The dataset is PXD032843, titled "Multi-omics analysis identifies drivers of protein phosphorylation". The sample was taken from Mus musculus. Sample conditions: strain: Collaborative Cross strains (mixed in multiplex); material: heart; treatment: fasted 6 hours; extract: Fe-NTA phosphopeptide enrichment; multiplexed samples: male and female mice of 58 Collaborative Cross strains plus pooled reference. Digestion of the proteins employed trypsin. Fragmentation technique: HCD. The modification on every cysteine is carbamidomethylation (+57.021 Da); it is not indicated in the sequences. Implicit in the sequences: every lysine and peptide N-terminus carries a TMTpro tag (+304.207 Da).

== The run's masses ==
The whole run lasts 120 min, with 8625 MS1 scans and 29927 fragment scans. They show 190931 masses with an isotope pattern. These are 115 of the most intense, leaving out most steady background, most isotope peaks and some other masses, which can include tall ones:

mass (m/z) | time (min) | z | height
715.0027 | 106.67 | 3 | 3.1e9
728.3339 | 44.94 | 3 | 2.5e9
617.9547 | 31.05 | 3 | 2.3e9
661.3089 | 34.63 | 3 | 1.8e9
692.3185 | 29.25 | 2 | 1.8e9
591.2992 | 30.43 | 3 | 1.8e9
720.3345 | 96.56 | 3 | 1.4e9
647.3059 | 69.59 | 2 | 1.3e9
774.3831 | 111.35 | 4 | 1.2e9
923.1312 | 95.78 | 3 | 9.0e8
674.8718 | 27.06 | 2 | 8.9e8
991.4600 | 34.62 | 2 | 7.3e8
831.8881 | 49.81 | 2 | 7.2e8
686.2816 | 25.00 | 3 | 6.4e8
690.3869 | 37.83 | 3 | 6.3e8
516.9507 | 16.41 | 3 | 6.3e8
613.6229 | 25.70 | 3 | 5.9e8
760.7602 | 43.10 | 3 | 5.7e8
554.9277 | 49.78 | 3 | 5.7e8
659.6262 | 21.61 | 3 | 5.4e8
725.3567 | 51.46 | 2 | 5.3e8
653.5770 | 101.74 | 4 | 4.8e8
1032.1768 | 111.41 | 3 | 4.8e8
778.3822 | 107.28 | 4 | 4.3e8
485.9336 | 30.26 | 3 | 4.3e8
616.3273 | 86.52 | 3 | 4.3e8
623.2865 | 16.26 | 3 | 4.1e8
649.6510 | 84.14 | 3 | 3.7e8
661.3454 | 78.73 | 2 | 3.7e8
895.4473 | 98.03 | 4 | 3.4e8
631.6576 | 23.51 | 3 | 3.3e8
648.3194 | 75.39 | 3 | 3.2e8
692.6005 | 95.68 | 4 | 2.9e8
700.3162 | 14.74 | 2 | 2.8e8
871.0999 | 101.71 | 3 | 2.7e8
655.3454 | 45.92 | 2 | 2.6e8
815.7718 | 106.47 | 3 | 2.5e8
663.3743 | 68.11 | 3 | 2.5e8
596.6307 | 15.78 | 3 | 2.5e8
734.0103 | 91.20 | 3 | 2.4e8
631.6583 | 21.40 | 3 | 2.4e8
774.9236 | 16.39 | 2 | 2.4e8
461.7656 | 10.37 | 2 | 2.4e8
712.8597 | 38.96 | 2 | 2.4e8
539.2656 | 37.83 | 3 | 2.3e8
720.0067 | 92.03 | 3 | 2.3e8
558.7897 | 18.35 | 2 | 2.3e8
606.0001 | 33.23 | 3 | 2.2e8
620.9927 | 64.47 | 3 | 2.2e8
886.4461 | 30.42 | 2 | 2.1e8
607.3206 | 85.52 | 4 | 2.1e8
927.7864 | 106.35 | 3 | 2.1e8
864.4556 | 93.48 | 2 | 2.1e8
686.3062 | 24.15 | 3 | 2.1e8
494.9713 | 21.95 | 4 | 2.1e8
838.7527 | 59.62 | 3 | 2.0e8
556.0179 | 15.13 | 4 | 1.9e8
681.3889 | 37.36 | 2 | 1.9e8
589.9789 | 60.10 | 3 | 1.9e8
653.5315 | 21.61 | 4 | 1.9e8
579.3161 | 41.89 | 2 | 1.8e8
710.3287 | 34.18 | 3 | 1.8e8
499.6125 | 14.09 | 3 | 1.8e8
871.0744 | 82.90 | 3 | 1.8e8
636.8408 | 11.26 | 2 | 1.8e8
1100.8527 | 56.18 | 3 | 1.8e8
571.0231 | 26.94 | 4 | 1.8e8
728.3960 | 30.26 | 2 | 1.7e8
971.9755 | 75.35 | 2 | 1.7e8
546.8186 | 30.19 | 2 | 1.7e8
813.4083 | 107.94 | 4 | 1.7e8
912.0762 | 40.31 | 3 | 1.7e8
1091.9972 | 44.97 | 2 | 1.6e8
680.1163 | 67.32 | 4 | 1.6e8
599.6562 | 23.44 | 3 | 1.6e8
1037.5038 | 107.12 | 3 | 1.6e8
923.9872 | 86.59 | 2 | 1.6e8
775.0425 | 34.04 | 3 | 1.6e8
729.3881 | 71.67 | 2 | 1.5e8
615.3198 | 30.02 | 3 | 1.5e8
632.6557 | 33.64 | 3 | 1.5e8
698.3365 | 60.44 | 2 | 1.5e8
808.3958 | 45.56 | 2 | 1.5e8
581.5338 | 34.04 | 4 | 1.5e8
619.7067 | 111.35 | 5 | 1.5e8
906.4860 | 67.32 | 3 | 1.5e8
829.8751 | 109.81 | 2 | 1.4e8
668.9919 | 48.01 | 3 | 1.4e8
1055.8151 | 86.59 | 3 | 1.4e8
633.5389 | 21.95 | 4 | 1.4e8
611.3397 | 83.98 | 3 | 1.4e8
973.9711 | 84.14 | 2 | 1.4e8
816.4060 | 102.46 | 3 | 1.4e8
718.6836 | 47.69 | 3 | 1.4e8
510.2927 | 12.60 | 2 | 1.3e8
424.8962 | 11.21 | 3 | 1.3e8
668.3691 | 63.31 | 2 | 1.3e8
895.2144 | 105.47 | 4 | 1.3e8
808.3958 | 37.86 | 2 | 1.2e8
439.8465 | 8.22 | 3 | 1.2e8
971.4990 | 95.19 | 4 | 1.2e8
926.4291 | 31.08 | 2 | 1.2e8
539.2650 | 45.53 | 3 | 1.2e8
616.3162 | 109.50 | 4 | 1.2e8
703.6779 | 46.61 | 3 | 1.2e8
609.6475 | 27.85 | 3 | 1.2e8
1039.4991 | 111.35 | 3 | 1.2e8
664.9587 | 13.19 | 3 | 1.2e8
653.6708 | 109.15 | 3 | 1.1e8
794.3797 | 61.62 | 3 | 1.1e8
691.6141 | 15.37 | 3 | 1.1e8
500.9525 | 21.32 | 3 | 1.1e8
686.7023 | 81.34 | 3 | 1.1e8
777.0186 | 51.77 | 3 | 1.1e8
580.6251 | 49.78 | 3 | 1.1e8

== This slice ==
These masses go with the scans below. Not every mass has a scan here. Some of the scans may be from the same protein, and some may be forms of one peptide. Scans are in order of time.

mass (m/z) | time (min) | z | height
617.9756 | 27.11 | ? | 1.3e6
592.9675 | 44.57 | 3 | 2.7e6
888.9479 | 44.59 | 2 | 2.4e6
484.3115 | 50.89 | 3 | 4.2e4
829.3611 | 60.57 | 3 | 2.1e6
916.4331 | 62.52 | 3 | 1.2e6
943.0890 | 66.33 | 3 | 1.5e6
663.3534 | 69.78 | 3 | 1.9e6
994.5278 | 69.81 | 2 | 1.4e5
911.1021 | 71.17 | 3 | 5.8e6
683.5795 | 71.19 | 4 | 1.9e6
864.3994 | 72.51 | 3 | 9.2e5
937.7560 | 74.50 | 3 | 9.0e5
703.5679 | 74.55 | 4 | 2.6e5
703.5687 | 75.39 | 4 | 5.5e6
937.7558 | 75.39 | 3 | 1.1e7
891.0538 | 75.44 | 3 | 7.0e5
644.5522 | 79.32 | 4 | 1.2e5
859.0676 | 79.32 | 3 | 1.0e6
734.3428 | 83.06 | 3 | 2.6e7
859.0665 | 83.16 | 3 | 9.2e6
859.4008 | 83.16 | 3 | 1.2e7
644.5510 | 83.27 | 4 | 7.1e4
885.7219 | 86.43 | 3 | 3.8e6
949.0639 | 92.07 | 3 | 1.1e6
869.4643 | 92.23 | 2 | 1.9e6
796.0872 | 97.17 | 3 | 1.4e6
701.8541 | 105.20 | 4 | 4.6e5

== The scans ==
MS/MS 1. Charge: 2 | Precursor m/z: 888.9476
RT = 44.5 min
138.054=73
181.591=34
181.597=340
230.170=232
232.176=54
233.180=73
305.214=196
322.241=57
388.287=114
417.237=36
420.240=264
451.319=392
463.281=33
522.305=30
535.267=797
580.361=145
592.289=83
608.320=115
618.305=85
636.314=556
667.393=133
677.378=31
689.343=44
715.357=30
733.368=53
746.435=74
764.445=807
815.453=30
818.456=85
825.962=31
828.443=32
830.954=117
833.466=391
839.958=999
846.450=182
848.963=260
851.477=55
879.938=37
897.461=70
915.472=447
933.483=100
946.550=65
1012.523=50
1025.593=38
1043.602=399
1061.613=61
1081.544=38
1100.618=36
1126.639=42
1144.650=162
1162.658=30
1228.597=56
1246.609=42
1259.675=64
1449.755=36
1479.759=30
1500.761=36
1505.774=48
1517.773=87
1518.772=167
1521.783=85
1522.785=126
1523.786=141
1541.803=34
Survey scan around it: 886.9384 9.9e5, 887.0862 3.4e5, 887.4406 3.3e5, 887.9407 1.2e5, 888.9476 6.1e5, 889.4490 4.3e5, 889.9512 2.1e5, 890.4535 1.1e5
Best hit: DDTPLS[Phospho]PSEK
Posterior probability: 0.99
Source protein: Obscurin (Obscn, A2AAJ9)
Fragment matches: 451.319 [y1]; 580.361 [y2]; 667.393 [y3]; 764.445 [y4]; 420.240 [b1]; 535.267 [b2]; 636.314 [b3]; 733.368 [b4]; 846.450 [b5]; 746.435 [y4-H2O]; 833.466 [y5-H3PO4]; 417.237 [y5-H3PO4 2+]; 946.550 [y6-H3PO4]; 1043.602 [y7-H3PO4]; 522.305 [y7-H3PO4 2+]; 1144.650 [y8-H3PO4]; 1259.675 [y9-H3PO4]; 618.305 [b3-H2O]; 715.357 [b4-H2O]; 828.443 [b5-H2O]; 915.472 [b6-H3PO4]; 1012.523 [b7-H3PO4]; 1228.597 [b9-H3PO4]; 608.320 [a3]; 818.456 [a5]; 839.958 [parent-H3PO4 2+]; 879.938 [parent-H2O 2+]; 305.214 [intact tag]

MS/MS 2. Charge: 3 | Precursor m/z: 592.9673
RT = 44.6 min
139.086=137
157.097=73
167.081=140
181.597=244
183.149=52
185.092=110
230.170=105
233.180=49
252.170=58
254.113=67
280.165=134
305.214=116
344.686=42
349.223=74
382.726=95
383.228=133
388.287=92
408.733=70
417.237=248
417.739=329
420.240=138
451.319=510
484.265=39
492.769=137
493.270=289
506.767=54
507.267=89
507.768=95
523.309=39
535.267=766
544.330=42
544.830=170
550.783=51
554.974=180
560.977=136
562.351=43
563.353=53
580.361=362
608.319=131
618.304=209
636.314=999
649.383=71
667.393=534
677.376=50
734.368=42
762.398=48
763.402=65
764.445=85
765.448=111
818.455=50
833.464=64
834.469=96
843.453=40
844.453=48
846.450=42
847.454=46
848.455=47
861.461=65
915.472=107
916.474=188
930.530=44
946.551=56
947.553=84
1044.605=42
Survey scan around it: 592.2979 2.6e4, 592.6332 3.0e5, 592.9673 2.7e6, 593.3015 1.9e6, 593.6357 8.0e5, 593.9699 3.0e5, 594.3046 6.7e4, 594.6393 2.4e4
The same neutral mass as scan 1, at another charge and at about the same time. The peaks in common include scan 1's b1, b2, b3, b5, y1, y2, y3 and y4.
Best hit: DDTPLS[Phospho]PSEK
Posterior probability: 0.99
Source protein: Obscurin (Obscn, A2AAJ9)
Fragment matches: 451.319 [y1]; 580.361 [y2]; 667.393 [y3]; 764.445 [y4]; 382.726 [y4 2+]; 420.240 [b1]; 535.267 [b2]; 636.314 [b3]; 846.450 [b5]; 562.351 [y2-H2O]; 649.383 [y3-H2O]; 833.464 [y5-H3PO4]; 417.237 [y5-H3PO4 2+]; 946.551 [y6-H3PO4]; 618.304 [b3-H2O]; 915.472 [b6-H3PO4]; 507.267 [a2]; 608.319 [a3]; 818.455 [a5]; 157.097 [internal-PS-CO]; 167.081 [internal-PS-H2O]; 185.092 [internal-PS]; 305.214 [intact tag]; 847.454 [b5 isotope]; 848.455 [b5 2nd isotope]

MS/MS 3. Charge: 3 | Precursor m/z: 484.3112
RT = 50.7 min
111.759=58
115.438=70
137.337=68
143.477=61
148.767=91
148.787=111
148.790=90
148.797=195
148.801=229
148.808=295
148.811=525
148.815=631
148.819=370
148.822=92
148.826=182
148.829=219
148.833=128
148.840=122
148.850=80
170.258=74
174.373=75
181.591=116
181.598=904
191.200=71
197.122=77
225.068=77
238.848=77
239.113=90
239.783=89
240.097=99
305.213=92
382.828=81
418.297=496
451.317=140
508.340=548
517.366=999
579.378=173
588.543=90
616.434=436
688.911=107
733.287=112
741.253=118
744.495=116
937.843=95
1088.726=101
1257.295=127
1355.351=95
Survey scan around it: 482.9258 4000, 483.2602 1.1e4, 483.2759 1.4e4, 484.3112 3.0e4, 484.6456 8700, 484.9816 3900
Best hit: LVVQQAGK
Posterior probability: 0.98
Source protein: Obscurin (Obscn, A2AAJ9)
Fragment matches: 451.317 [y1]; 508.340 [y2]; 579.378 [y3]; 418.297 [b1]; 517.366 [b2]; 616.434 [b3]; 744.495 [b4]; 305.213 [intact tag]

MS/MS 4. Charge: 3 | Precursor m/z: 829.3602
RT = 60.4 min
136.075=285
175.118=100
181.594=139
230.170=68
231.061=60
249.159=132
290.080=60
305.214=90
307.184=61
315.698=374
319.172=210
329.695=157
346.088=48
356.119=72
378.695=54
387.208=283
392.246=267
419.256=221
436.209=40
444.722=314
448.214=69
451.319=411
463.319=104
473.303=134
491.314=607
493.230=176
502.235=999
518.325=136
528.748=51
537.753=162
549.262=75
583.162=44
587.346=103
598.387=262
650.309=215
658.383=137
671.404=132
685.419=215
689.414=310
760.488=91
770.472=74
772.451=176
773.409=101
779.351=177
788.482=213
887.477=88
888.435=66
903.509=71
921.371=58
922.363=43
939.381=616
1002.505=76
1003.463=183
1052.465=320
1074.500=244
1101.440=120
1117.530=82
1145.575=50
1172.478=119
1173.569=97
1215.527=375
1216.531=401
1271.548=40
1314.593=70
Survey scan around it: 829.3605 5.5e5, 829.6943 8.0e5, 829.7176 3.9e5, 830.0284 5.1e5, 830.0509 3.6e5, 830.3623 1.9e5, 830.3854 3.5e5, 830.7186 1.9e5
Best hit: NVS[Phospho]ADDDAVYICETTEGSR
Posterior probability: 0.99
Source protein: Obscurin (Obscn, A2AAJ9)
Fragment matches: 175.118 [y1]; 319.172 [y3]; 448.214 [y4]; 549.262 [y5]; 650.309 [y6]; 779.351 [y7]; 939.381 [y8]; 1052.465 [y9]; 1215.527 [y10]; 1314.593 [y11]; 419.256 [b1]; 518.325 [b2]; 1101.440 [b7]; 1172.478 [b8]; 1271.548 [b9]; 921.371 [y8-H2O]; 922.363 [y8-NH3]; 587.346 [b3-H3PO4]; 658.383 [b4-H3PO4]; 773.409 [b5-H3PO4]; 888.435 [b6-H3PO4]; 1003.463 [b7-H3PO4]; 1074.500 [b8-H3PO4]; 1173.569 [b9-H3PO4]; 346.088 [internal-DDD]; 136.075 [Imm-Y]; 305.214 [intact tag]; 1216.531 [y10 isotope]

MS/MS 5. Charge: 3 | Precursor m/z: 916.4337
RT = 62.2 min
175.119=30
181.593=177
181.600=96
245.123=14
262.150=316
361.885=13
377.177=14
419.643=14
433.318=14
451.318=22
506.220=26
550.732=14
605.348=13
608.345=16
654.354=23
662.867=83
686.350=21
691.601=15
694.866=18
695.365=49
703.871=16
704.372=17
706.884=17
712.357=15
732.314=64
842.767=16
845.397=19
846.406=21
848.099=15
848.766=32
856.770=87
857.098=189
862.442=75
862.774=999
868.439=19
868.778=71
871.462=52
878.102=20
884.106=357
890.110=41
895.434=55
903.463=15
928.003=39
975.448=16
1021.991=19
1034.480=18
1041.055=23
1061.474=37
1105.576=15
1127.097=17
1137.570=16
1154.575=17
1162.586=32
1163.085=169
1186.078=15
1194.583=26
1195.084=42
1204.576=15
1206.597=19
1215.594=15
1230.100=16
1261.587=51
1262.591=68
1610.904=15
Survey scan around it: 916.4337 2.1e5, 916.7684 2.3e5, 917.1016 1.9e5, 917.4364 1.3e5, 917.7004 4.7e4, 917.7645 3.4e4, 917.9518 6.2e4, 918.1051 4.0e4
Best hit: RM[Oxidation]S[Phospho]REPTLDSISELPEEDSR
Posterior probability: 0.60
Other candidates: RM[Oxidation]SREPT[Phospho]LDSISELPEEDSR (prob. 0.35)
Source protein: Obscurin (Obscn, A2AAJ9)
Fragment matches (top candidate): 175.119 [y1]; 262.150 [y2]; 377.177 [y3]; 506.220 [y4]; 732.314 [y6]; 845.397 [y7]; 1061.474 [y9]; 1261.587 [y11]; 608.345 [b2]; 245.123 [y2-NH3]; 694.866 [b9-H3PO4 2+]; 1194.583 [b18-H3PO4 2+]; 433.318 [a1]; 1195.084 [b18-H3PO4 2+ isotope]; 1262.591 [y11 isotope]

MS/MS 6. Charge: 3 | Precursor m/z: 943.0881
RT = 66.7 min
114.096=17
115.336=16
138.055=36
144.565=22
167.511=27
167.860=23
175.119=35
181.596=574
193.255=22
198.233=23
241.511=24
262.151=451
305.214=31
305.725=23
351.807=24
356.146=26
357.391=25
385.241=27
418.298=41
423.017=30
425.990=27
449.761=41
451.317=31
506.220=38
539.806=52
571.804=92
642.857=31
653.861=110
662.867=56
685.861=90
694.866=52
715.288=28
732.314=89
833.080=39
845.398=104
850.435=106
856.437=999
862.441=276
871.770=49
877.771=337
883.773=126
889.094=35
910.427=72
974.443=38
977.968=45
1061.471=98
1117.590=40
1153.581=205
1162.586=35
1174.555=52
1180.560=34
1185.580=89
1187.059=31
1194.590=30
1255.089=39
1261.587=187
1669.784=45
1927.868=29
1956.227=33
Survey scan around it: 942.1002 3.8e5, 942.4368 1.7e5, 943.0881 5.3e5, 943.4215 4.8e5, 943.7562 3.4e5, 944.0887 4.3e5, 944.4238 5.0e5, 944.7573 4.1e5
Best hit: RM[Oxidation]S[Phospho]REPTLDS[Phospho]ISELPEEDSR
Posterior probability: 0.60
Other candidates: RM[Oxidation]S[Phospho]REPT[Phospho]LDSISELPEEDSR (prob. 0.35)
Source protein: Obscurin (Obscn, A2AAJ9)
Fragment matches (top candidate): 175.119 [y1]; 262.151 [y2]; 506.220 [y4]; 732.314 [y6]; 845.398 [y7]; 974.443 [y8]; 1061.471 [y9]; 1174.555 [y10]; 715.288 [y6-NH3]; 1669.784 [y15-H3PO4]; 977.968 [y17-H3PO4 2+]; 1194.590 [b7-CH4SO]; 694.866 [b9-H3PO4 2+]; 910.427 [parent-H3PO4 3+]; 356.146 [internal-PEE]; 305.214 [intact tag]

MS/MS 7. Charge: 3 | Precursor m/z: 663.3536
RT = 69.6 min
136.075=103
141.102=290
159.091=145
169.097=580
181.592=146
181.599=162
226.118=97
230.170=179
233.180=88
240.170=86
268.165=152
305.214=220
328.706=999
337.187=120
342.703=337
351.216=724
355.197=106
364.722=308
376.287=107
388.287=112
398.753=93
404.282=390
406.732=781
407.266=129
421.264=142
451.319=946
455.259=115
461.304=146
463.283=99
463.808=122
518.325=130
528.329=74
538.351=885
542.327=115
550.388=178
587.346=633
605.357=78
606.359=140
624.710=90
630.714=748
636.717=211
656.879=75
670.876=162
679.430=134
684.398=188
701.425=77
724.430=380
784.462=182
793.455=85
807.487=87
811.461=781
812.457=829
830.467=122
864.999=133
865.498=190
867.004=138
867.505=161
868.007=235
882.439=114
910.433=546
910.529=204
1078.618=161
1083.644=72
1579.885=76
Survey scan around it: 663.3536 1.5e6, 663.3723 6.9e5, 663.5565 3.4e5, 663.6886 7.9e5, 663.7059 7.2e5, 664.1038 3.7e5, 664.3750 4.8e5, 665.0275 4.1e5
Best hit: VGGS[Phospho]PQPAVSWSK
Posterior probability: 0.99
Source protein: Obscurin (Obscn, A2AAJ9)
Fragment matches: 451.319 [y1]; 538.351 [y2]; 724.430 [y3]; 811.461 [y4]; 910.529 [y5]; 1078.618 [y7]; 404.282 [b1]; 461.304 [b2]; 518.325 [b3]; 910.433 [b6]; 793.455 [y4-H2O]; 587.346 [b4-H3PO4]; 684.398 [b5-H3PO4]; 812.457 [b6-H3PO4]; 376.287 [a1]; 882.439 [a6]; 268.165 [internal-PAV]; 355.197 [internal-PAVS]; 159.091 [Imm-W]; 305.214 [intact tag]

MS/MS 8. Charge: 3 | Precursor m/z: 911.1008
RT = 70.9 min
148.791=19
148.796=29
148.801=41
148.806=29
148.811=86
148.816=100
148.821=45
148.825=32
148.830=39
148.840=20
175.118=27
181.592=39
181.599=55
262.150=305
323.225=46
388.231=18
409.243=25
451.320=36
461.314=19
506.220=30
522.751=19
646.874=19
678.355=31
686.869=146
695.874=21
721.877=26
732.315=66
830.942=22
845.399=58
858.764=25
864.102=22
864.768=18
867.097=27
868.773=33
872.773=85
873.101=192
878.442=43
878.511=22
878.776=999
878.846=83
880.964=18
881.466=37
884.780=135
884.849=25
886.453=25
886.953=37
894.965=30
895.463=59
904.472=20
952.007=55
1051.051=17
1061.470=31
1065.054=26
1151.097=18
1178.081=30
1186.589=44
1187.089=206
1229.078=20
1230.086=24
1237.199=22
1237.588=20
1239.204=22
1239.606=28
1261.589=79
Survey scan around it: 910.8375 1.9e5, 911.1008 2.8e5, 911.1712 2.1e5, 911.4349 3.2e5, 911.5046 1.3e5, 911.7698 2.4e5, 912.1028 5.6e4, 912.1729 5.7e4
Best hit: RMS[Phospho]REPTLDSISELPEEDSR
Posterior probability: 0.98
Source protein: Obscurin (Obscn, A2AAJ9)
Fragment matches: 175.118 [y1]; 262.150 [y2]; 506.220 [y4]; 732.315 [y6]; 845.399 [y7]; 1061.470 [y9]; 1261.589 [y11]; 461.314 [b1]; 522.751 [b5 2+]; 409.243 [b4-H3PO4 2+]; 686.869 [b9-H3PO4 2+]; 894.965 [b13-H3PO4 2+]; 1186.589 [b18-H3PO4 2+]; 878.442 [parent-H3PO4 3+]; 895.463 [b13-H3PO4 2+ isotope]

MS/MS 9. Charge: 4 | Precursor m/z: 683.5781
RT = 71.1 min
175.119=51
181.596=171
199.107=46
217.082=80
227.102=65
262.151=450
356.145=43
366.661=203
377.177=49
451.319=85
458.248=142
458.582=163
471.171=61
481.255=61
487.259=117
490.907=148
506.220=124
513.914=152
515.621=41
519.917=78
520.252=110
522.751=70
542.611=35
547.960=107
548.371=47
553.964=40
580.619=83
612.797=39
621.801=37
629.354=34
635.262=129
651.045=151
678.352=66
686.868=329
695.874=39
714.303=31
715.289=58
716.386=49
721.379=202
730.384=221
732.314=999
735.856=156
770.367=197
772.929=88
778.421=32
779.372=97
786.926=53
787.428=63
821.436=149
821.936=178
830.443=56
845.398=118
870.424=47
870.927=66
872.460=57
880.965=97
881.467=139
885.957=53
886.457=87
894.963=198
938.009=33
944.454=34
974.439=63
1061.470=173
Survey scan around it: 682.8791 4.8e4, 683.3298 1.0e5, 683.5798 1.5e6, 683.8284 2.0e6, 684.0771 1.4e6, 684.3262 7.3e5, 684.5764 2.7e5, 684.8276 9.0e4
Same neutral mass as scan 8, in a different charge state and at about the same time. The peaks in common include that scan's b5 2+, y1, y2, y4, y6, y7 and y9.
Best hit: RMS[Phospho]REPTLDSISELPEEDSR
Posterior probability: 0.95
Source protein: Obscurin (Obscn, A2AAJ9)
Fragment matches: 175.119 [y1]; 262.151 [y2]; 377.177 [y3]; 506.220 [y4]; 635.262 [y5]; 732.314 [y6]; 366.661 [y6 2+]; 845.398 [y7]; 974.439 [y8]; 1061.470 [y9]; 522.751 [b5 2+]; 621.801 [b7 2+]; 735.856 [b9 2+]; 490.907 [b9 3+]; 779.372 [b10 2+]; 519.917 [b10 3+]; 714.303 [y6-H2O]; 715.289 [y6-NH3]; 612.797 [b7-H2O 2+]; 629.354 [b8-H3PO4 2+]; 686.868 [b9-H3PO4 2+]; 730.384 [b10-H3PO4 2+]; 770.367 [b10-H2O 2+]; 786.926 [b11-H3PO4 2+]; 830.443 [b12-H3PO4 2+]; 870.424 [b12-H2O 2+]; 894.963 [b13-H3PO4 2+]; 199.107 [internal-PT]; 217.082 [internal-SE]; 227.102 [internal-EP]; 356.145 [internal-PEE]; 471.171 [internal-PEED]; 520.252 [b10 3+ isotope]; 787.428 [b11-H3PO4 2+ isotope]; 870.927 [b12-H2O 2+ isotope]

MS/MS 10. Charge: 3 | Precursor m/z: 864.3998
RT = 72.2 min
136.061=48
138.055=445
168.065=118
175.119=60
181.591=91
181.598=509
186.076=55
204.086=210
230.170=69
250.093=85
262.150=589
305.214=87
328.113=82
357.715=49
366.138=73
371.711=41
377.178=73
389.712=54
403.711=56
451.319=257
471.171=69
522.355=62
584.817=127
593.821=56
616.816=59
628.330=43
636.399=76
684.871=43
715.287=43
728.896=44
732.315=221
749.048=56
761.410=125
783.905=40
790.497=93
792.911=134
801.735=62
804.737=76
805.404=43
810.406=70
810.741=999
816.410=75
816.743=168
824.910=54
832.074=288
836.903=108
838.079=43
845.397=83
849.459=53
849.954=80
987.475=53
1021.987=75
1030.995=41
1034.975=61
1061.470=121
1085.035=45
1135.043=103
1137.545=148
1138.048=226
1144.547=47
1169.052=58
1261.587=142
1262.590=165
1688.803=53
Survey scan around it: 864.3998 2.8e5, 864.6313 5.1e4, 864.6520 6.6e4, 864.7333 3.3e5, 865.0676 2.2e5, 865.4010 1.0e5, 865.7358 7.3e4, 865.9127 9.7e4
Compared with scan 8, this peptide measures about 140.10 Da lighter. The peaks in common include scan 8's y1, y2, y6, y7, y9 and y11.
Best hit: M[Oxidation]S[Phospho]REPTLDSISELPEEDSR
Posterior probability: 0.85
Source protein: Obscurin (Obscn, A2AAJ9)
Fragment matches: 175.119 [y1]; 262.150 [y2]; 377.178 [y3]; 732.315 [y6]; 845.397 [y7]; 1061.470 [y9]; 1261.587 [y11]; 715.287 [y6-NH3]; 403.711 [b4-H3PO4 2+]; 616.816 [b8-H3PO4 2+]; 824.910 [b12-H3PO4 2+]; 1034.975 [b15-NH3 2+]; 305.214 [intact tag]; 1262.590 [y11 isotope]

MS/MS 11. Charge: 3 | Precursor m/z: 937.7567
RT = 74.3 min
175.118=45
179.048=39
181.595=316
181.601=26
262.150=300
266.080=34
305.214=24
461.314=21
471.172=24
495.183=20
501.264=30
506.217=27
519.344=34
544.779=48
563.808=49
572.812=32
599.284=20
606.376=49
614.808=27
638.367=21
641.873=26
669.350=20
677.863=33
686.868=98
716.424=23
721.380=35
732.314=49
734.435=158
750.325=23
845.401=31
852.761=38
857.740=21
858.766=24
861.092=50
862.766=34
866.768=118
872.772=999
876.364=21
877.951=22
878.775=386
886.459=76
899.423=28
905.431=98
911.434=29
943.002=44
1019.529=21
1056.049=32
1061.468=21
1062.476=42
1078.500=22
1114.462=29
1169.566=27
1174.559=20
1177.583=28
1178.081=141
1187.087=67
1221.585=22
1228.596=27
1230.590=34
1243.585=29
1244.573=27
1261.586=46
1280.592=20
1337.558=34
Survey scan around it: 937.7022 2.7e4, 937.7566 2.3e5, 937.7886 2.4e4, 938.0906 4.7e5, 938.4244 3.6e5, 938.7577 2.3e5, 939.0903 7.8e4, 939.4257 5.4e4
Compared with scan 9, the neutral mass is about 79.96 Da heavier. Shared peaks include that scan's y1, y2, y4, y6, y7 and y9.
Best hit: RMS[Phospho]REPTLDS[Phospho]ISELPEEDSR
Posterior probability: 0.60
Other candidates: RMSREPT[Phospho]LDS[Phospho]ISELPEEDSR (prob. 0.35)
Source protein: Obscurin (Obscn, A2AAJ9)
Fragment matches (top candidate): 175.118 [y1]; 262.150 [y2]; 506.217 [y4]; 732.314 [y6]; 845.401 [y7]; 1061.468 [y9]; 1174.559 [y10]; 461.314 [b1]; 1243.585 [y11-H3PO4]; 572.812 [b7-H3PO4 2+]; 686.868 [b9-H3PO4 2+]; 305.214 [intact tag]

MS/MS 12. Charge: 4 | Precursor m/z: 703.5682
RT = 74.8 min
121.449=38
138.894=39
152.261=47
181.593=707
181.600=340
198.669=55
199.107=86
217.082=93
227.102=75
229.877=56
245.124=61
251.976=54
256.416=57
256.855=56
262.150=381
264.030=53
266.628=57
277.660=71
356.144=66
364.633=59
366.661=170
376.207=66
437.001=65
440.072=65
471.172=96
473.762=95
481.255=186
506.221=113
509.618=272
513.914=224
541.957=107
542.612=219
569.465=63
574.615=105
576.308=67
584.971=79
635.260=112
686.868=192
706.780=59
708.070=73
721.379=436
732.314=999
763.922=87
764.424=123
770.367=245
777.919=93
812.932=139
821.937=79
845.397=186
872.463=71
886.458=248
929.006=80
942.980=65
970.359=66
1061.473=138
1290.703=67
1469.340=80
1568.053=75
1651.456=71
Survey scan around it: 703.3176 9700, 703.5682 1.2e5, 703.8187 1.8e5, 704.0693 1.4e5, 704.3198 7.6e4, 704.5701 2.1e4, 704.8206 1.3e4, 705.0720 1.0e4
Against scan 9, this peptide measures about 79.96 Da heavier. Shared peaks include scan 9's y2, y4, y5, y6, y6 2+, y7 and y9.
Best hit: RMS[Phospho]REPTLDS[Phospho]ISELPEEDSR
Posterior probability: 0.80
Other candidates: RMSREPT[Phospho]LDS[Phospho]ISELPEEDSR (prob. 0.05)
Source protein: Obscurin (Obscn, A2AAJ9)
Fragment matches (top candidate): 262.150 [y2]; 506.221 [y4]; 635.260 [y5]; 732.314 [y6]; 366.661 [y6 2+]; 845.397 [y7]; 1061.473 [y9]; 245.124 [y2-NH3]; 473.762 [b5-H3PO4 2+]; 686.868 [b9-H3PO4 2+]; 770.367 [b10-H3PO4 2+]; 356.144 [internal-PEE]; 471.172 [internal-PEED]

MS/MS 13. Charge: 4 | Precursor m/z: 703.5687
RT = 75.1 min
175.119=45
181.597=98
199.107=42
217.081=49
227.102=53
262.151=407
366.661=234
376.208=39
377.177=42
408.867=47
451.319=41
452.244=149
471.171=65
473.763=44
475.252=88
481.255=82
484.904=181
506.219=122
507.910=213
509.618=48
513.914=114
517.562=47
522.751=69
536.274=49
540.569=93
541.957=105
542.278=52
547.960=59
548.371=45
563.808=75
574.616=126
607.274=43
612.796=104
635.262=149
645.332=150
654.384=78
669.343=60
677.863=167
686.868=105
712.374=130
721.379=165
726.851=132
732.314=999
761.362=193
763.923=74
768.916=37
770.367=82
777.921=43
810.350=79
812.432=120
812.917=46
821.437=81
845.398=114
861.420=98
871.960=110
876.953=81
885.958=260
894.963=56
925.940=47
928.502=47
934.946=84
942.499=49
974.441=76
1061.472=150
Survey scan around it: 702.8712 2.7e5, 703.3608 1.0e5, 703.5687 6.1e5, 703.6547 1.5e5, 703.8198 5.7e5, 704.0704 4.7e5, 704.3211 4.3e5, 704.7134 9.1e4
Against scan 9, the neutral mass is about 79.96 Da heavier. Recurring here: scan 9's y3, y4, y5, y6, y6 2+, y7, y8 and y9. Shifted by that mass, divided by the ion's charge: scan 9's b9 3+ to 517.562.
Best hit: RMS[Phospho]REPT[Phospho]LDSISELPEEDSR
Posterior probability: 0.95
Source protein: Obscurin (Obscn, A2AAJ9)
Fragment matches: 175.119 [y1]; 262.151 [y2]; 377.177 [y3]; 506.219 [y4]; 635.262 [y5]; 732.314 [y6]; 366.661 [y6 2+]; 845.398 [y7]; 974.441 [y8]; 1061.472 [y9]; 522.751 [b5 2+]; 517.562 [b9 3+]; 473.763 [b5-H3PO4 2+]; 612.796 [b7-H3PO4 2+]; 669.343 [b8-H3PO4 2+]; 726.851 [b9-H3PO4 2+]; 770.367 [b10-H3PO4 2+]; 810.350 [b10-H2O 2+]; 934.946 [b13-H3PO4 2+]; 199.107 [internal-EP-CO]; 217.081 [internal-SE]; 227.102 [internal-EP]; 471.171 [internal-PEED]

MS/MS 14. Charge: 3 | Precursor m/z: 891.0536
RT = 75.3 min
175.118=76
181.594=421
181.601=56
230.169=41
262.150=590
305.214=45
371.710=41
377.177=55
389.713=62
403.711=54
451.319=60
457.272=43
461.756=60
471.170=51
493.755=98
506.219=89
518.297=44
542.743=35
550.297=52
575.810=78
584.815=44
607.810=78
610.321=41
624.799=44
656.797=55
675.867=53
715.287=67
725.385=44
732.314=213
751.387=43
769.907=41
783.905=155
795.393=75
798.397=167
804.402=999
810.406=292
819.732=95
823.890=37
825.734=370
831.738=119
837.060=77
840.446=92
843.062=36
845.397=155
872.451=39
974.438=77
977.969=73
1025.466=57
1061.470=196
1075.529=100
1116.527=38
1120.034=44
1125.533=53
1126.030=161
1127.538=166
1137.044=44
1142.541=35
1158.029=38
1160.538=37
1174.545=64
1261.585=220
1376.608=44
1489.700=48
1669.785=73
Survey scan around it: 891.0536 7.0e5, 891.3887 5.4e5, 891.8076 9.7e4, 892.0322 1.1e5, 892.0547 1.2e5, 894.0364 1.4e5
Compared with scan 10, the neutral mass is about 79.96 Da heavier. Shared peaks include that scan's y1, y2, y3, y6, y7, y9 and y11.
Best hit: M[Oxidation]S[Phospho]REPT[Phospho]LDSISELPEEDSR
Posterior probability: 0.99
Source protein: Obscurin (Obscn, A2AAJ9)
Fragment matches: 175.118 [y1]; 262.150 [y2]; 377.177 [y3]; 506.219 [y4]; 732.314 [y6]; 845.397 [y7]; 974.438 [y8]; 1061.470 [y9]; 1174.545 [y10]; 1261.585 [y11]; 1376.608 [y12]; 1489.700 [y13]; 715.287 [y6-NH3]; 1669.785 [y15-H3PO4]; 977.969 [y17-H3PO4 2+]; 403.711 [b4-H3PO4 2+]; 542.743 [b6-H3PO4 2+]; 656.797 [b8-H3PO4 2+]; 471.170 [internal-PEED]; 305.214 [intact tag]

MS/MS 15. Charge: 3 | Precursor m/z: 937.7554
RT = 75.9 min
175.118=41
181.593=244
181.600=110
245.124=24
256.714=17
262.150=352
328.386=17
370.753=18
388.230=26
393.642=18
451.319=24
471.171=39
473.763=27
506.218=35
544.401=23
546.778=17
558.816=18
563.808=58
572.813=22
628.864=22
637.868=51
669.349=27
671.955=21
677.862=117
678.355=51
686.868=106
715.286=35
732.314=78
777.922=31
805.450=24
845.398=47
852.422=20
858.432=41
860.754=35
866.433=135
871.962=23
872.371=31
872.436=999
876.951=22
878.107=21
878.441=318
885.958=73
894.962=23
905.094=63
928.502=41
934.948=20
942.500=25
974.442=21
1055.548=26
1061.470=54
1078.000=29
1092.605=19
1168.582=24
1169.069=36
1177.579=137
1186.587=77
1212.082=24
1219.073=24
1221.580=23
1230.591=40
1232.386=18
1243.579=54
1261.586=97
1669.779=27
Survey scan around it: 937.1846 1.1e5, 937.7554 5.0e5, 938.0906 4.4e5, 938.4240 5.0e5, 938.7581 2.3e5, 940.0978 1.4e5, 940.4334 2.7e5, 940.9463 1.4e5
The same neutral mass as scan 13, in a different charge state. A modification may sit on another residue here, which would move the fragments between the two sites. Recurring here: scan 13's y1, y2, y4, y6, y7, y8 and y9.
Best hit: RMS[Phospho]REPTLDS[Phospho]ISELPEEDSR
Posterior probability: 0.90
Other candidates: RMS[Phospho]REPTLDSIS[Phospho]ELPEEDSR (prob. 0.05)
Source protein: Obscurin (Obscn, A2AAJ9)
Fragment matches (top candidate): 175.118 [y1]; 262.150 [y2]; 506.218 [y4]; 732.314 [y6]; 845.398 [y7]; 974.442 [y8]; 1061.470 [y9]; 245.124 [y2-NH3]; 715.286 [y6-NH3]; 1243.579 [y11-H3PO4]; 1669.779 [y15-H3PO4]; 473.763 [b5-H3PO4 2+]; 572.813 [b7-H3PO4 2+]; 686.868 [b9-H3PO4 2+]; 934.948 [b13-H3PO4 2+]; 905.094 [parent-H3PO4 3+]; 471.171 [internal-PEED]

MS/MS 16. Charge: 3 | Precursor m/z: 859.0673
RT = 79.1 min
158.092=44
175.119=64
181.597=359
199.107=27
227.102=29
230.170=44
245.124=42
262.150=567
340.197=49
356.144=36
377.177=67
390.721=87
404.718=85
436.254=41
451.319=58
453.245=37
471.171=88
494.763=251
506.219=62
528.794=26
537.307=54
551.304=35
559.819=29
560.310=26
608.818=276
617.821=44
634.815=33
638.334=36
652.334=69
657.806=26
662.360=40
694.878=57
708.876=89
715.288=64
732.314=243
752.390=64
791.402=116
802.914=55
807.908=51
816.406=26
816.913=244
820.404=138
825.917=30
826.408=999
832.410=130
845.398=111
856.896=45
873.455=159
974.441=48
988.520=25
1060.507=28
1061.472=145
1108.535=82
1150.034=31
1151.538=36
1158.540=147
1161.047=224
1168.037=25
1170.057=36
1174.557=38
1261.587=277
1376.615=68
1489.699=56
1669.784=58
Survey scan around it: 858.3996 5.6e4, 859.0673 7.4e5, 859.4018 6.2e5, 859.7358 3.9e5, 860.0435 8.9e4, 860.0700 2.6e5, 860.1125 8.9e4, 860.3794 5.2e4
Against scan 10, the neutral mass is about 16.00 Da lighter. Shared peaks include scan 10's y1, y2, y3, y6, y7, y9 and y11.
Best hit: MSREPT[Phospho]LDSISELPEEDSR
Posterior probability: 0.99
Source protein: Obscurin (Obscn, A2AAJ9)
Fragment matches: 175.119 [y1]; 262.150 [y2]; 377.177 [y3]; 506.219 [y4]; 732.314 [y6]; 845.398 [y7]; 974.441 [y8]; 1061.472 [y9]; 1174.557 [y10]; 1261.587 [y11]; 1376.615 [y12]; 1489.699 [y13]; 436.254 [b1]; 340.197 [b3 2+]; 404.718 [b4 2+]; 453.245 [b5 2+]; 657.806 [b8 2+]; 158.092 [y1-NH3]; 245.124 [y2-NH3]; 715.288 [y6-NH3]; 1669.784 [y15-H3PO4]; 662.360 [b3-NH3]; 791.402 [b4-NH3]; 988.520 [b6-H3PO4]; 494.763 [b6-H3PO4 2+]; 551.304 [b7-H3PO4 2+]; 608.818 [b8-H3PO4 2+]; 652.334 [b9-H3PO4 2+]; 708.876 [b10-H3PO4 2+]; 752.390 [b11-H3PO4 2+]; 816.913 [b12-H3PO4 2+]; 856.896 [b12-H2O 2+]; 873.455 [b13-H3PO4 2+]; 1108.535 [b17-H3PO4 2+]; 826.408 [parent-H3PO4 3+]; 199.107 [internal-EP-CO]; 227.102 [internal-EP]; 356.144 [internal-PEE]; 471.171 [internal-PEED]

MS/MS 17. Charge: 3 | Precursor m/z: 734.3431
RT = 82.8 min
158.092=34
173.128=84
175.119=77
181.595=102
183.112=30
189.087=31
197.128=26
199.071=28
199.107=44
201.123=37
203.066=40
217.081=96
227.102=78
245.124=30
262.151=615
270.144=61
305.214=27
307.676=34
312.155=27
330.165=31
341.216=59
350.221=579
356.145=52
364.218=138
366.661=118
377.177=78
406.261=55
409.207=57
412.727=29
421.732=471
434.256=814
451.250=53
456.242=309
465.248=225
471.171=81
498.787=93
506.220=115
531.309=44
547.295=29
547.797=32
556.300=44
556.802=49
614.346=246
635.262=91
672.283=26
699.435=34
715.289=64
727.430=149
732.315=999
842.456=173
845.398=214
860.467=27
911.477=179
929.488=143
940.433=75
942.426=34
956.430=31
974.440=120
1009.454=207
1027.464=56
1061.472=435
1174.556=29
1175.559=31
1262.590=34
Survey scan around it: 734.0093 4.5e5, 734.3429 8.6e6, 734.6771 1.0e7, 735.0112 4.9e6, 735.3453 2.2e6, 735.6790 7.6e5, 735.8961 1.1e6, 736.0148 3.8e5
Compared with scan 16, the neutral mass is about 374.17 Da lighter. Shared peaks include scan 16's y2, y3, y4, y6, y7, y8, y9 and y10.
Best hit: EPT[Phospho]LDSISELPEEDSR
Posterior probability: 0.99
Source protein: Obscurin (Obscn, A2AAJ9)
Fragment matches: 175.119 [y1]; 262.151 [y2]; 377.177 [y3]; 506.220 [y4]; 635.262 [y5]; 732.315 [y6]; 366.661 [y6 2+]; 845.398 [y7]; 974.440 [y8]; 1061.472 [y9]; 1174.556 [y10]; 434.256 [b1]; 531.309 [b2]; 940.433 [b5]; 1027.464 [b6]; 158.092 [y1-NH3]; 245.124 [y2-NH3]; 715.289 [y6-NH3]; 956.430 [y8-H2O]; 614.346 [b3-H3PO4]; 727.430 [b4-H3PO4]; 842.456 [b5-H3PO4]; 929.488 [b6-H3PO4]; 1009.454 [b6-H2O]; 406.261 [a1]; 173.128 [internal-SI-CO]; 183.112 [internal-SI-H2O]; 189.087 [internal-SE-CO]; 199.071 [internal-SE-H2O]; 199.107 [internal-PE-CO]; 201.123 [internal-SI]; 203.066 [internal-DS]; 217.081 [internal-SE]; 227.102 [internal-PE]; 312.155 [internal-ISE-H2O]; 330.165 [internal-ISE]; 356.145 [internal-PEE]; 471.171 [internal-PEED]; 305.214 [intact tag]; 1175.559 [y10 isotope]

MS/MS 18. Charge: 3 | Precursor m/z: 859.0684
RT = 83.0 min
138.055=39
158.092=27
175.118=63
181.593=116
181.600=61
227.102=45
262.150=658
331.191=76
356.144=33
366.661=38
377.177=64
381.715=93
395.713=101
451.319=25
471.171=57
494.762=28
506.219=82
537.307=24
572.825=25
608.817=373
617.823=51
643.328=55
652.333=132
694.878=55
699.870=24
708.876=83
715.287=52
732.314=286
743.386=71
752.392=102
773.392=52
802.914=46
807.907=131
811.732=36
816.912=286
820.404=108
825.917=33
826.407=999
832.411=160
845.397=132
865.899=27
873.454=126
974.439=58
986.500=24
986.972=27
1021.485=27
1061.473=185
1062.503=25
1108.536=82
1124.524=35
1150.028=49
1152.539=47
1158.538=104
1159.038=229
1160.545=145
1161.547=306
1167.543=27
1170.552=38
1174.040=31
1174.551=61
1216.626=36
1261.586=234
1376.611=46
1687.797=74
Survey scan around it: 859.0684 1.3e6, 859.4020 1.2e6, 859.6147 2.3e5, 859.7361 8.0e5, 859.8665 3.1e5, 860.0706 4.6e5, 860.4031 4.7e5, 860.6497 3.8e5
Same precursor as scan 16, but 4 min later. A modification may sit on another residue here, which would move the fragments between the two sites. Shared peaks include scan 16's y4, y6, y7, y8, y9, y10, y11 and y12.
Best hit: MS[Phospho]REPTLDSISELPEEDSR
Posterior probability: 0.99
Source protein: Obscurin (Obscn, A2AAJ9)
Fragment matches: 175.118 [y1]; 262.150 [y2]; 377.177 [y3]; 506.219 [y4]; 732.314 [y6]; 366.661 [y6 2+]; 845.397 [y7]; 974.439 [y8]; 1061.473 [y9]; 1174.551 [y10]; 1261.586 [y11]; 1376.611 [y12]; 1687.797 [y15]; 986.972 [y17 2+]; 865.899 [b12 2+]; 158.092 [y1-NH3]; 715.287 [y6-NH3]; 1021.485 [y18-H3PO4 2+]; 331.191 [b3-H3PO4 2+]; 395.713 [b4-H3PO4 2+]; 494.762 [b6-H3PO4 2+]; 1216.626 [b8-H3PO4]; 608.817 [b8-H3PO4 2+]; 652.333 [b9-H3PO4 2+]; 708.876 [b10-H3PO4 2+]; 752.392 [b11-H3PO4 2+]; 816.912 [b12-H3PO4 2+]; 873.454 [b13-H3PO4 2+]; 986.500 [b15-H3PO4 2+]; 1108.536 [b17-H3PO4 2+]; 826.407 [parent-H3PO4 3+]; 227.102 [internal-EP]; 356.144 [internal-PEE]; 471.171 [internal-PEED]

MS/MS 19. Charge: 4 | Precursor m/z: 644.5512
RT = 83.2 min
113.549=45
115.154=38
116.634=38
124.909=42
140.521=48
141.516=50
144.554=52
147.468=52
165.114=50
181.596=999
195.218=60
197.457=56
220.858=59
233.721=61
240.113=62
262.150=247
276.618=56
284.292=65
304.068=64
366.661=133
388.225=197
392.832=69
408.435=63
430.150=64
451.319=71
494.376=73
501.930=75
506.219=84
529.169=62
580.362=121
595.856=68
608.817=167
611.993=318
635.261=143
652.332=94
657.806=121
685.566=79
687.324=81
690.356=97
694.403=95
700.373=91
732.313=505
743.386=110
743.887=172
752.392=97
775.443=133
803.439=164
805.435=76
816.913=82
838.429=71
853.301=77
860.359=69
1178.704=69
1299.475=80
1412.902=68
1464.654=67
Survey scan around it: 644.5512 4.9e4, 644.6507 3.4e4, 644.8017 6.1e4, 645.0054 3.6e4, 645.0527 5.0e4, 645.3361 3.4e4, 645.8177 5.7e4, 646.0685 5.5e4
The same neutral mass as scan 16, in a different charge state, but 4 min later. A modification may sit on another residue here, which would move the fragments between the two sites. Shared peaks include that scan's b8 2+, y2, y4 and y6.
Best hit: MS[Phospho]REPTLDSISELPEEDSR
Posterior probability: 0.50
Other candidates: MSREPT[Phospho]LDSISELPEEDSR (prob. 0.35)
Source protein: Obscurin (Obscn, A2AAJ9)
Fragment matches (top candidate): 262.150 [y2]; 506.219 [y4]; 635.261 [y5]; 732.313 [y6]; 366.661 [y6 2+]; 657.806 [b8 2+]; 608.817 [b8-H3PO4 2+]; 652.332 [b9-H3PO4 2+]; 752.392 [b11-H3PO4 2+]; 816.913 [b12-H3PO4 2+]

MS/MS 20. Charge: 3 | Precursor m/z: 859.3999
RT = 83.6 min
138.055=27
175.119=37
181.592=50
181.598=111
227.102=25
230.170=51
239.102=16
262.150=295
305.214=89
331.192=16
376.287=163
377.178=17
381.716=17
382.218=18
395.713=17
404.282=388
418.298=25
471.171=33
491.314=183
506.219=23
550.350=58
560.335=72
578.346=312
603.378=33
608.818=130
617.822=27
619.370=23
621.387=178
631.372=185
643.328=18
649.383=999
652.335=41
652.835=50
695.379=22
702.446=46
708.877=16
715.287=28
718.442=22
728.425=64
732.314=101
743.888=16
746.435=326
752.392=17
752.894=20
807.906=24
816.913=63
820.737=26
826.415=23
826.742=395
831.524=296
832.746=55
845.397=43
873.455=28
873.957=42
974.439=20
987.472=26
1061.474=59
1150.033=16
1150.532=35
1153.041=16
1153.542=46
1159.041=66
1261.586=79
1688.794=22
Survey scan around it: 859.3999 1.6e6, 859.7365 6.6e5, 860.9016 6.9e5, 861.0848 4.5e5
Best hit: MS[Phospho]REPTLDSISELPEEDSR as its M+1 isotope
Posterior probability: 0.98
Source protein: Obscurin (Obscn, A2AAJ9)
Fragment matches: 175.119 [y1]; 262.150 [y2]; 377.178 [y3]; 506.219 [y4]; 732.314 [y6]; 845.397 [y7]; 974.439 [y8]; 1061.474 [y9]; 1261.586 [y11]; 715.287 [y6-NH3]; 331.192 [b3-H3PO4 2+]; 395.713 [b4-H3PO4 2+]; 608.818 [b8-H3PO4 2+]; 652.335 [b9-H3PO4 2+]; 708.877 [b10-H3PO4 2+]; 752.392 [b11-H3PO4 2+]; 816.913 [b12-H3PO4 2+]; 873.455 [b13-H3PO4 2+]; 826.415 [parent-H3PO4 3+]; 305.214 [intact tag]; 652.835 [b9-H3PO4 2+ isotope]; 752.894 [b11-H3PO4 2+ isotope]; 873.957 [b13-H3PO4 2+ isotope]

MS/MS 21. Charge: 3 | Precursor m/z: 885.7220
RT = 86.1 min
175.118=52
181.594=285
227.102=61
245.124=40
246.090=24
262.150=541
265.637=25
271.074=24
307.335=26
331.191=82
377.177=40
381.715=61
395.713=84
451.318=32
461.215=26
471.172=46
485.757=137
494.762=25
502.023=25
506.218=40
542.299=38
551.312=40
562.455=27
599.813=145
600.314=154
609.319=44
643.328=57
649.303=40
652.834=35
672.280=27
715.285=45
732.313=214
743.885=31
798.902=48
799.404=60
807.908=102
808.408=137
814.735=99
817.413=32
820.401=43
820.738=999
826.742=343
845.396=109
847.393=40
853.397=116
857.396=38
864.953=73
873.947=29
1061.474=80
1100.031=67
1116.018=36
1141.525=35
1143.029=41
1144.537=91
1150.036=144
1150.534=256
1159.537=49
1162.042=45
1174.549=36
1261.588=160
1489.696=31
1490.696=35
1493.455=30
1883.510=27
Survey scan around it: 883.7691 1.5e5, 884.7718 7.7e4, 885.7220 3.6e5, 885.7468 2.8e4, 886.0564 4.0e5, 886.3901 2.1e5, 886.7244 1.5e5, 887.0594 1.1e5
Compared with scan 18, this peptide measures about 79.96 Da heavier. The peaks in common include that scan's y2, y3, y4, y6, y7, y9, y10 and y11.
Best hit: MS[Phospho]REPT[Phospho]LDSISELPEEDSR
Posterior probability: 0.85
Other candidates: MS[Phospho]REPTLDS[Phospho]ISELPEEDSR (prob. 0.10)
Source protein: Obscurin (Obscn, A2AAJ9)
Fragment matches (top candidate): 175.118 [y1]; 262.150 [y2]; 377.177 [y3]; 506.218 [y4]; 732.313 [y6]; 845.396 [y7]; 1061.474 [y9]; 1174.549 [y10]; 1261.588 [y11]; 1489.696 [y13]; 245.124 [y2-NH3]; 715.285 [y6-NH3]; 331.191 [b3-H3PO4 2+]; 395.713 [b4-H3PO4 2+]; 471.172 [internal-PEED]; 1490.696 [y13 isotope]

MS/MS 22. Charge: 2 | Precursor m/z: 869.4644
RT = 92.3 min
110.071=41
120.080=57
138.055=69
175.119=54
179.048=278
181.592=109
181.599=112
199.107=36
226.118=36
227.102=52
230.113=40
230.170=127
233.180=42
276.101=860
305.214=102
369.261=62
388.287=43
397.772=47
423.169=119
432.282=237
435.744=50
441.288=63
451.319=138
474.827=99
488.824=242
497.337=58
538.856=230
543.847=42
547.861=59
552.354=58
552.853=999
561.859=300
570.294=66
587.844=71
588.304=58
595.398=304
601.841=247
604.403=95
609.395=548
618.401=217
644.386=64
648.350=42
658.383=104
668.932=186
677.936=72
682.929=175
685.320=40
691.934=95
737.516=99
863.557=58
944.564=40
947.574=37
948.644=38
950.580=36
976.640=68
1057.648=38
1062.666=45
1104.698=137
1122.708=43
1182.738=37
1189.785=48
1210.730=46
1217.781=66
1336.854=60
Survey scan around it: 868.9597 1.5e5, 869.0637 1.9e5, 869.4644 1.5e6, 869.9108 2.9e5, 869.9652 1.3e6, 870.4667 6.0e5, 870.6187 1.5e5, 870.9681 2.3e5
Best hit: KGS[Phospho]LQLFPC
Posterior probability: 0.99
Source protein: Obscurin (Obscn, A2AAJ9)
Fragment matches: 179.048 [y1]; 276.101 [y2]; 423.169 [y3]; 737.516 [b1]; 601.841 [b5 2+]; 658.383 [b6 2+]; 863.557 [b3-H3PO4]; 976.640 [b4-H3PO4]; 488.824 [b4-H3PO4 2+]; 1104.698 [b5-H3PO4]; 552.853 [b5-H3PO4 2+]; 1217.781 [b6-H3PO4]; 609.395 [b6-H3PO4 2+]; 682.929 [b7-H3PO4 2+]; 120.080 [Imm-F]; 305.214 [intact tag]

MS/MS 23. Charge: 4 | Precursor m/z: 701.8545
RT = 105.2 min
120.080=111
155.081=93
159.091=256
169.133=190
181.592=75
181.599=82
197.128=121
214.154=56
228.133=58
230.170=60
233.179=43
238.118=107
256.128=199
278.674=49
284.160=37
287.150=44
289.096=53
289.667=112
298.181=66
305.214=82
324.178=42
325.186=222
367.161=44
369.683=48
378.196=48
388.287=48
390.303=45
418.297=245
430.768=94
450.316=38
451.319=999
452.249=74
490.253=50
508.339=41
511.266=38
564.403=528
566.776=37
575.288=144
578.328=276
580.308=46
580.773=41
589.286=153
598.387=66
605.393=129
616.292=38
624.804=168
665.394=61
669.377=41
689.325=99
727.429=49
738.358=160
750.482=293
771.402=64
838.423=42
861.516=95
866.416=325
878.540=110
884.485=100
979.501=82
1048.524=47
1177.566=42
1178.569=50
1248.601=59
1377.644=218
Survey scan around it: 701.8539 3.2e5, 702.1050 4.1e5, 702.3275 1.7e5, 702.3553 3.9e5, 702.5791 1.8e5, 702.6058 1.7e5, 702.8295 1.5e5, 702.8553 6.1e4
Best hit: LCCQLS[Phospho]EAEPGTPVQWLK
Posterior probability: 0.99
Source protein: Obscurin (Obscn, A2AAJ9)
Fragment matches: 451.319 [y1]; 564.403 [y2]; 750.482 [y3]; 878.540 [y4]; 665.394 [y9 2+]; 418.297 [b1]; 578.328 [b2]; 738.358 [b3]; 866.416 [b4]; 979.501 [b5]; 861.516 [y4-NH3]; 1048.524 [b6-H3PO4]; 1177.566 [b7-H3PO4]; 1248.601 [b8-H3PO4]; 1377.644 [b9-H3PO4]; 390.303 [a1]; 838.423 [a4]; 155.081 [internal-PG]; 169.133 [internal-PV-CO]; 197.128 [internal-PV]; 228.133 [internal-VQ]; 238.118 [internal-PGT-H2O]; 256.128 [internal-PGT]; 289.096 [internal-CQ]; 325.186 [internal-PVQ]; 452.249 [internal-PGTPV]; 511.266 [internal-PVQW]; 580.308 [internal-PGTPVQ]; 159.091 [Imm-W]; 305.214 [intact tag]; 1178.569 [b7-H3PO4 isotope]

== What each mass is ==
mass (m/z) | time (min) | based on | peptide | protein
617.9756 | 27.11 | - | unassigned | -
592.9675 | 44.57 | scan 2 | DDTPLS[Phospho]PSEK | Obscn
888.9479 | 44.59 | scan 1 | DDTPLS[Phospho]PSEK | Obscn
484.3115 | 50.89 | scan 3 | LVVQQAGK | Obscn
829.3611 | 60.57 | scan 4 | NVS[Phospho]ADDDAVYICETTEGSR | Obscn
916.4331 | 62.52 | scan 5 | RM[Oxidation]S[Phospho]REPTLDSISELPEEDSR (site uncertain) | Obscn
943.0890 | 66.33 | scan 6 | RM[Oxidation]S[Phospho]REPTLDS[Phospho]ISELPEEDSR (site uncertain) | Obscn
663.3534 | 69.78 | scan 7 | VGGS[Phospho]PQPAVSWSK | Obscn
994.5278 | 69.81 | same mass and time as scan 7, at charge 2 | VGGS[Phospho]PQPAVSWSK | Obscn
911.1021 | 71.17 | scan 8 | RMS[Phospho]REPTLDSISELPEEDSR | Obscn
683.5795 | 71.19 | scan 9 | RMS[Phospho]REPTLDSISELPEEDSR | Obscn
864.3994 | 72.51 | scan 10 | M[Oxidation]S[Phospho]REPTLDSISELPEEDSR | Obscn
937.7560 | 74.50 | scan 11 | RMS[Phospho]REPTLDS[Phospho]ISELPEEDSR (site uncertain) | Obscn
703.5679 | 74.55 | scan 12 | RMS[Phospho]REPTLDS[Phospho]ISELPEEDSR (site uncertain) | Obscn
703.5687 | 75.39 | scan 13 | RMS[Phospho]REPT[Phospho]LDSISELPEEDSR | Obscn
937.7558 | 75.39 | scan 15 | RMS[Phospho]REPTLDS[Phospho]ISELPEEDSR (site uncertain) | Obscn
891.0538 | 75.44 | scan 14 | M[Oxidation]S[Phospho]REPT[Phospho]LDSISELPEEDSR | Obscn
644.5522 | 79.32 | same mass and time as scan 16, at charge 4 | MSREPT[Phospho]LDSISELPEEDSR | Obscn
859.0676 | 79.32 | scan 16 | MSREPT[Phospho]LDSISELPEEDSR | Obscn
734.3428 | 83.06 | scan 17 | EPT[Phospho]LDSISELPEEDSR | Obscn
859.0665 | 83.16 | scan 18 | MS[Phospho]REPTLDSISELPEEDSR | Obscn
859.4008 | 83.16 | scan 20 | MS[Phospho]REPTLDSISELPEEDSR as its M+1 isotope | Obscn
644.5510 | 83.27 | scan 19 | MS[Phospho]REPTLDSISELPEEDSR (site uncertain) | Obscn
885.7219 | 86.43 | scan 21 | MS[Phospho]REPT[Phospho]LDSISELPEEDSR (site uncertain) | Obscn
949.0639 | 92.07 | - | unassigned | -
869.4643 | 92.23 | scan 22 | KGS[Phospho]LQLFPC | Obscn
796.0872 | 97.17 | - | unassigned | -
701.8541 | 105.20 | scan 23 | LCCQLS[Phospho]EAEPGTPVQWLK | Obscn

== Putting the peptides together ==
- Scans 1, 2, 3, 4, 5, 6, 7, 8, 9, 10, 11, 12, 13, 14, 15, 16, 17, 18, 19, 20, 21, 22 and 23: 9 peptides of Obscurin (Obscn, A2AAJ9). These scans cover residues 132-144, 391-409, 920-927, 2936-2945, 4958-4966, 5032-5049 and 5697-5716 of its 8886 residues.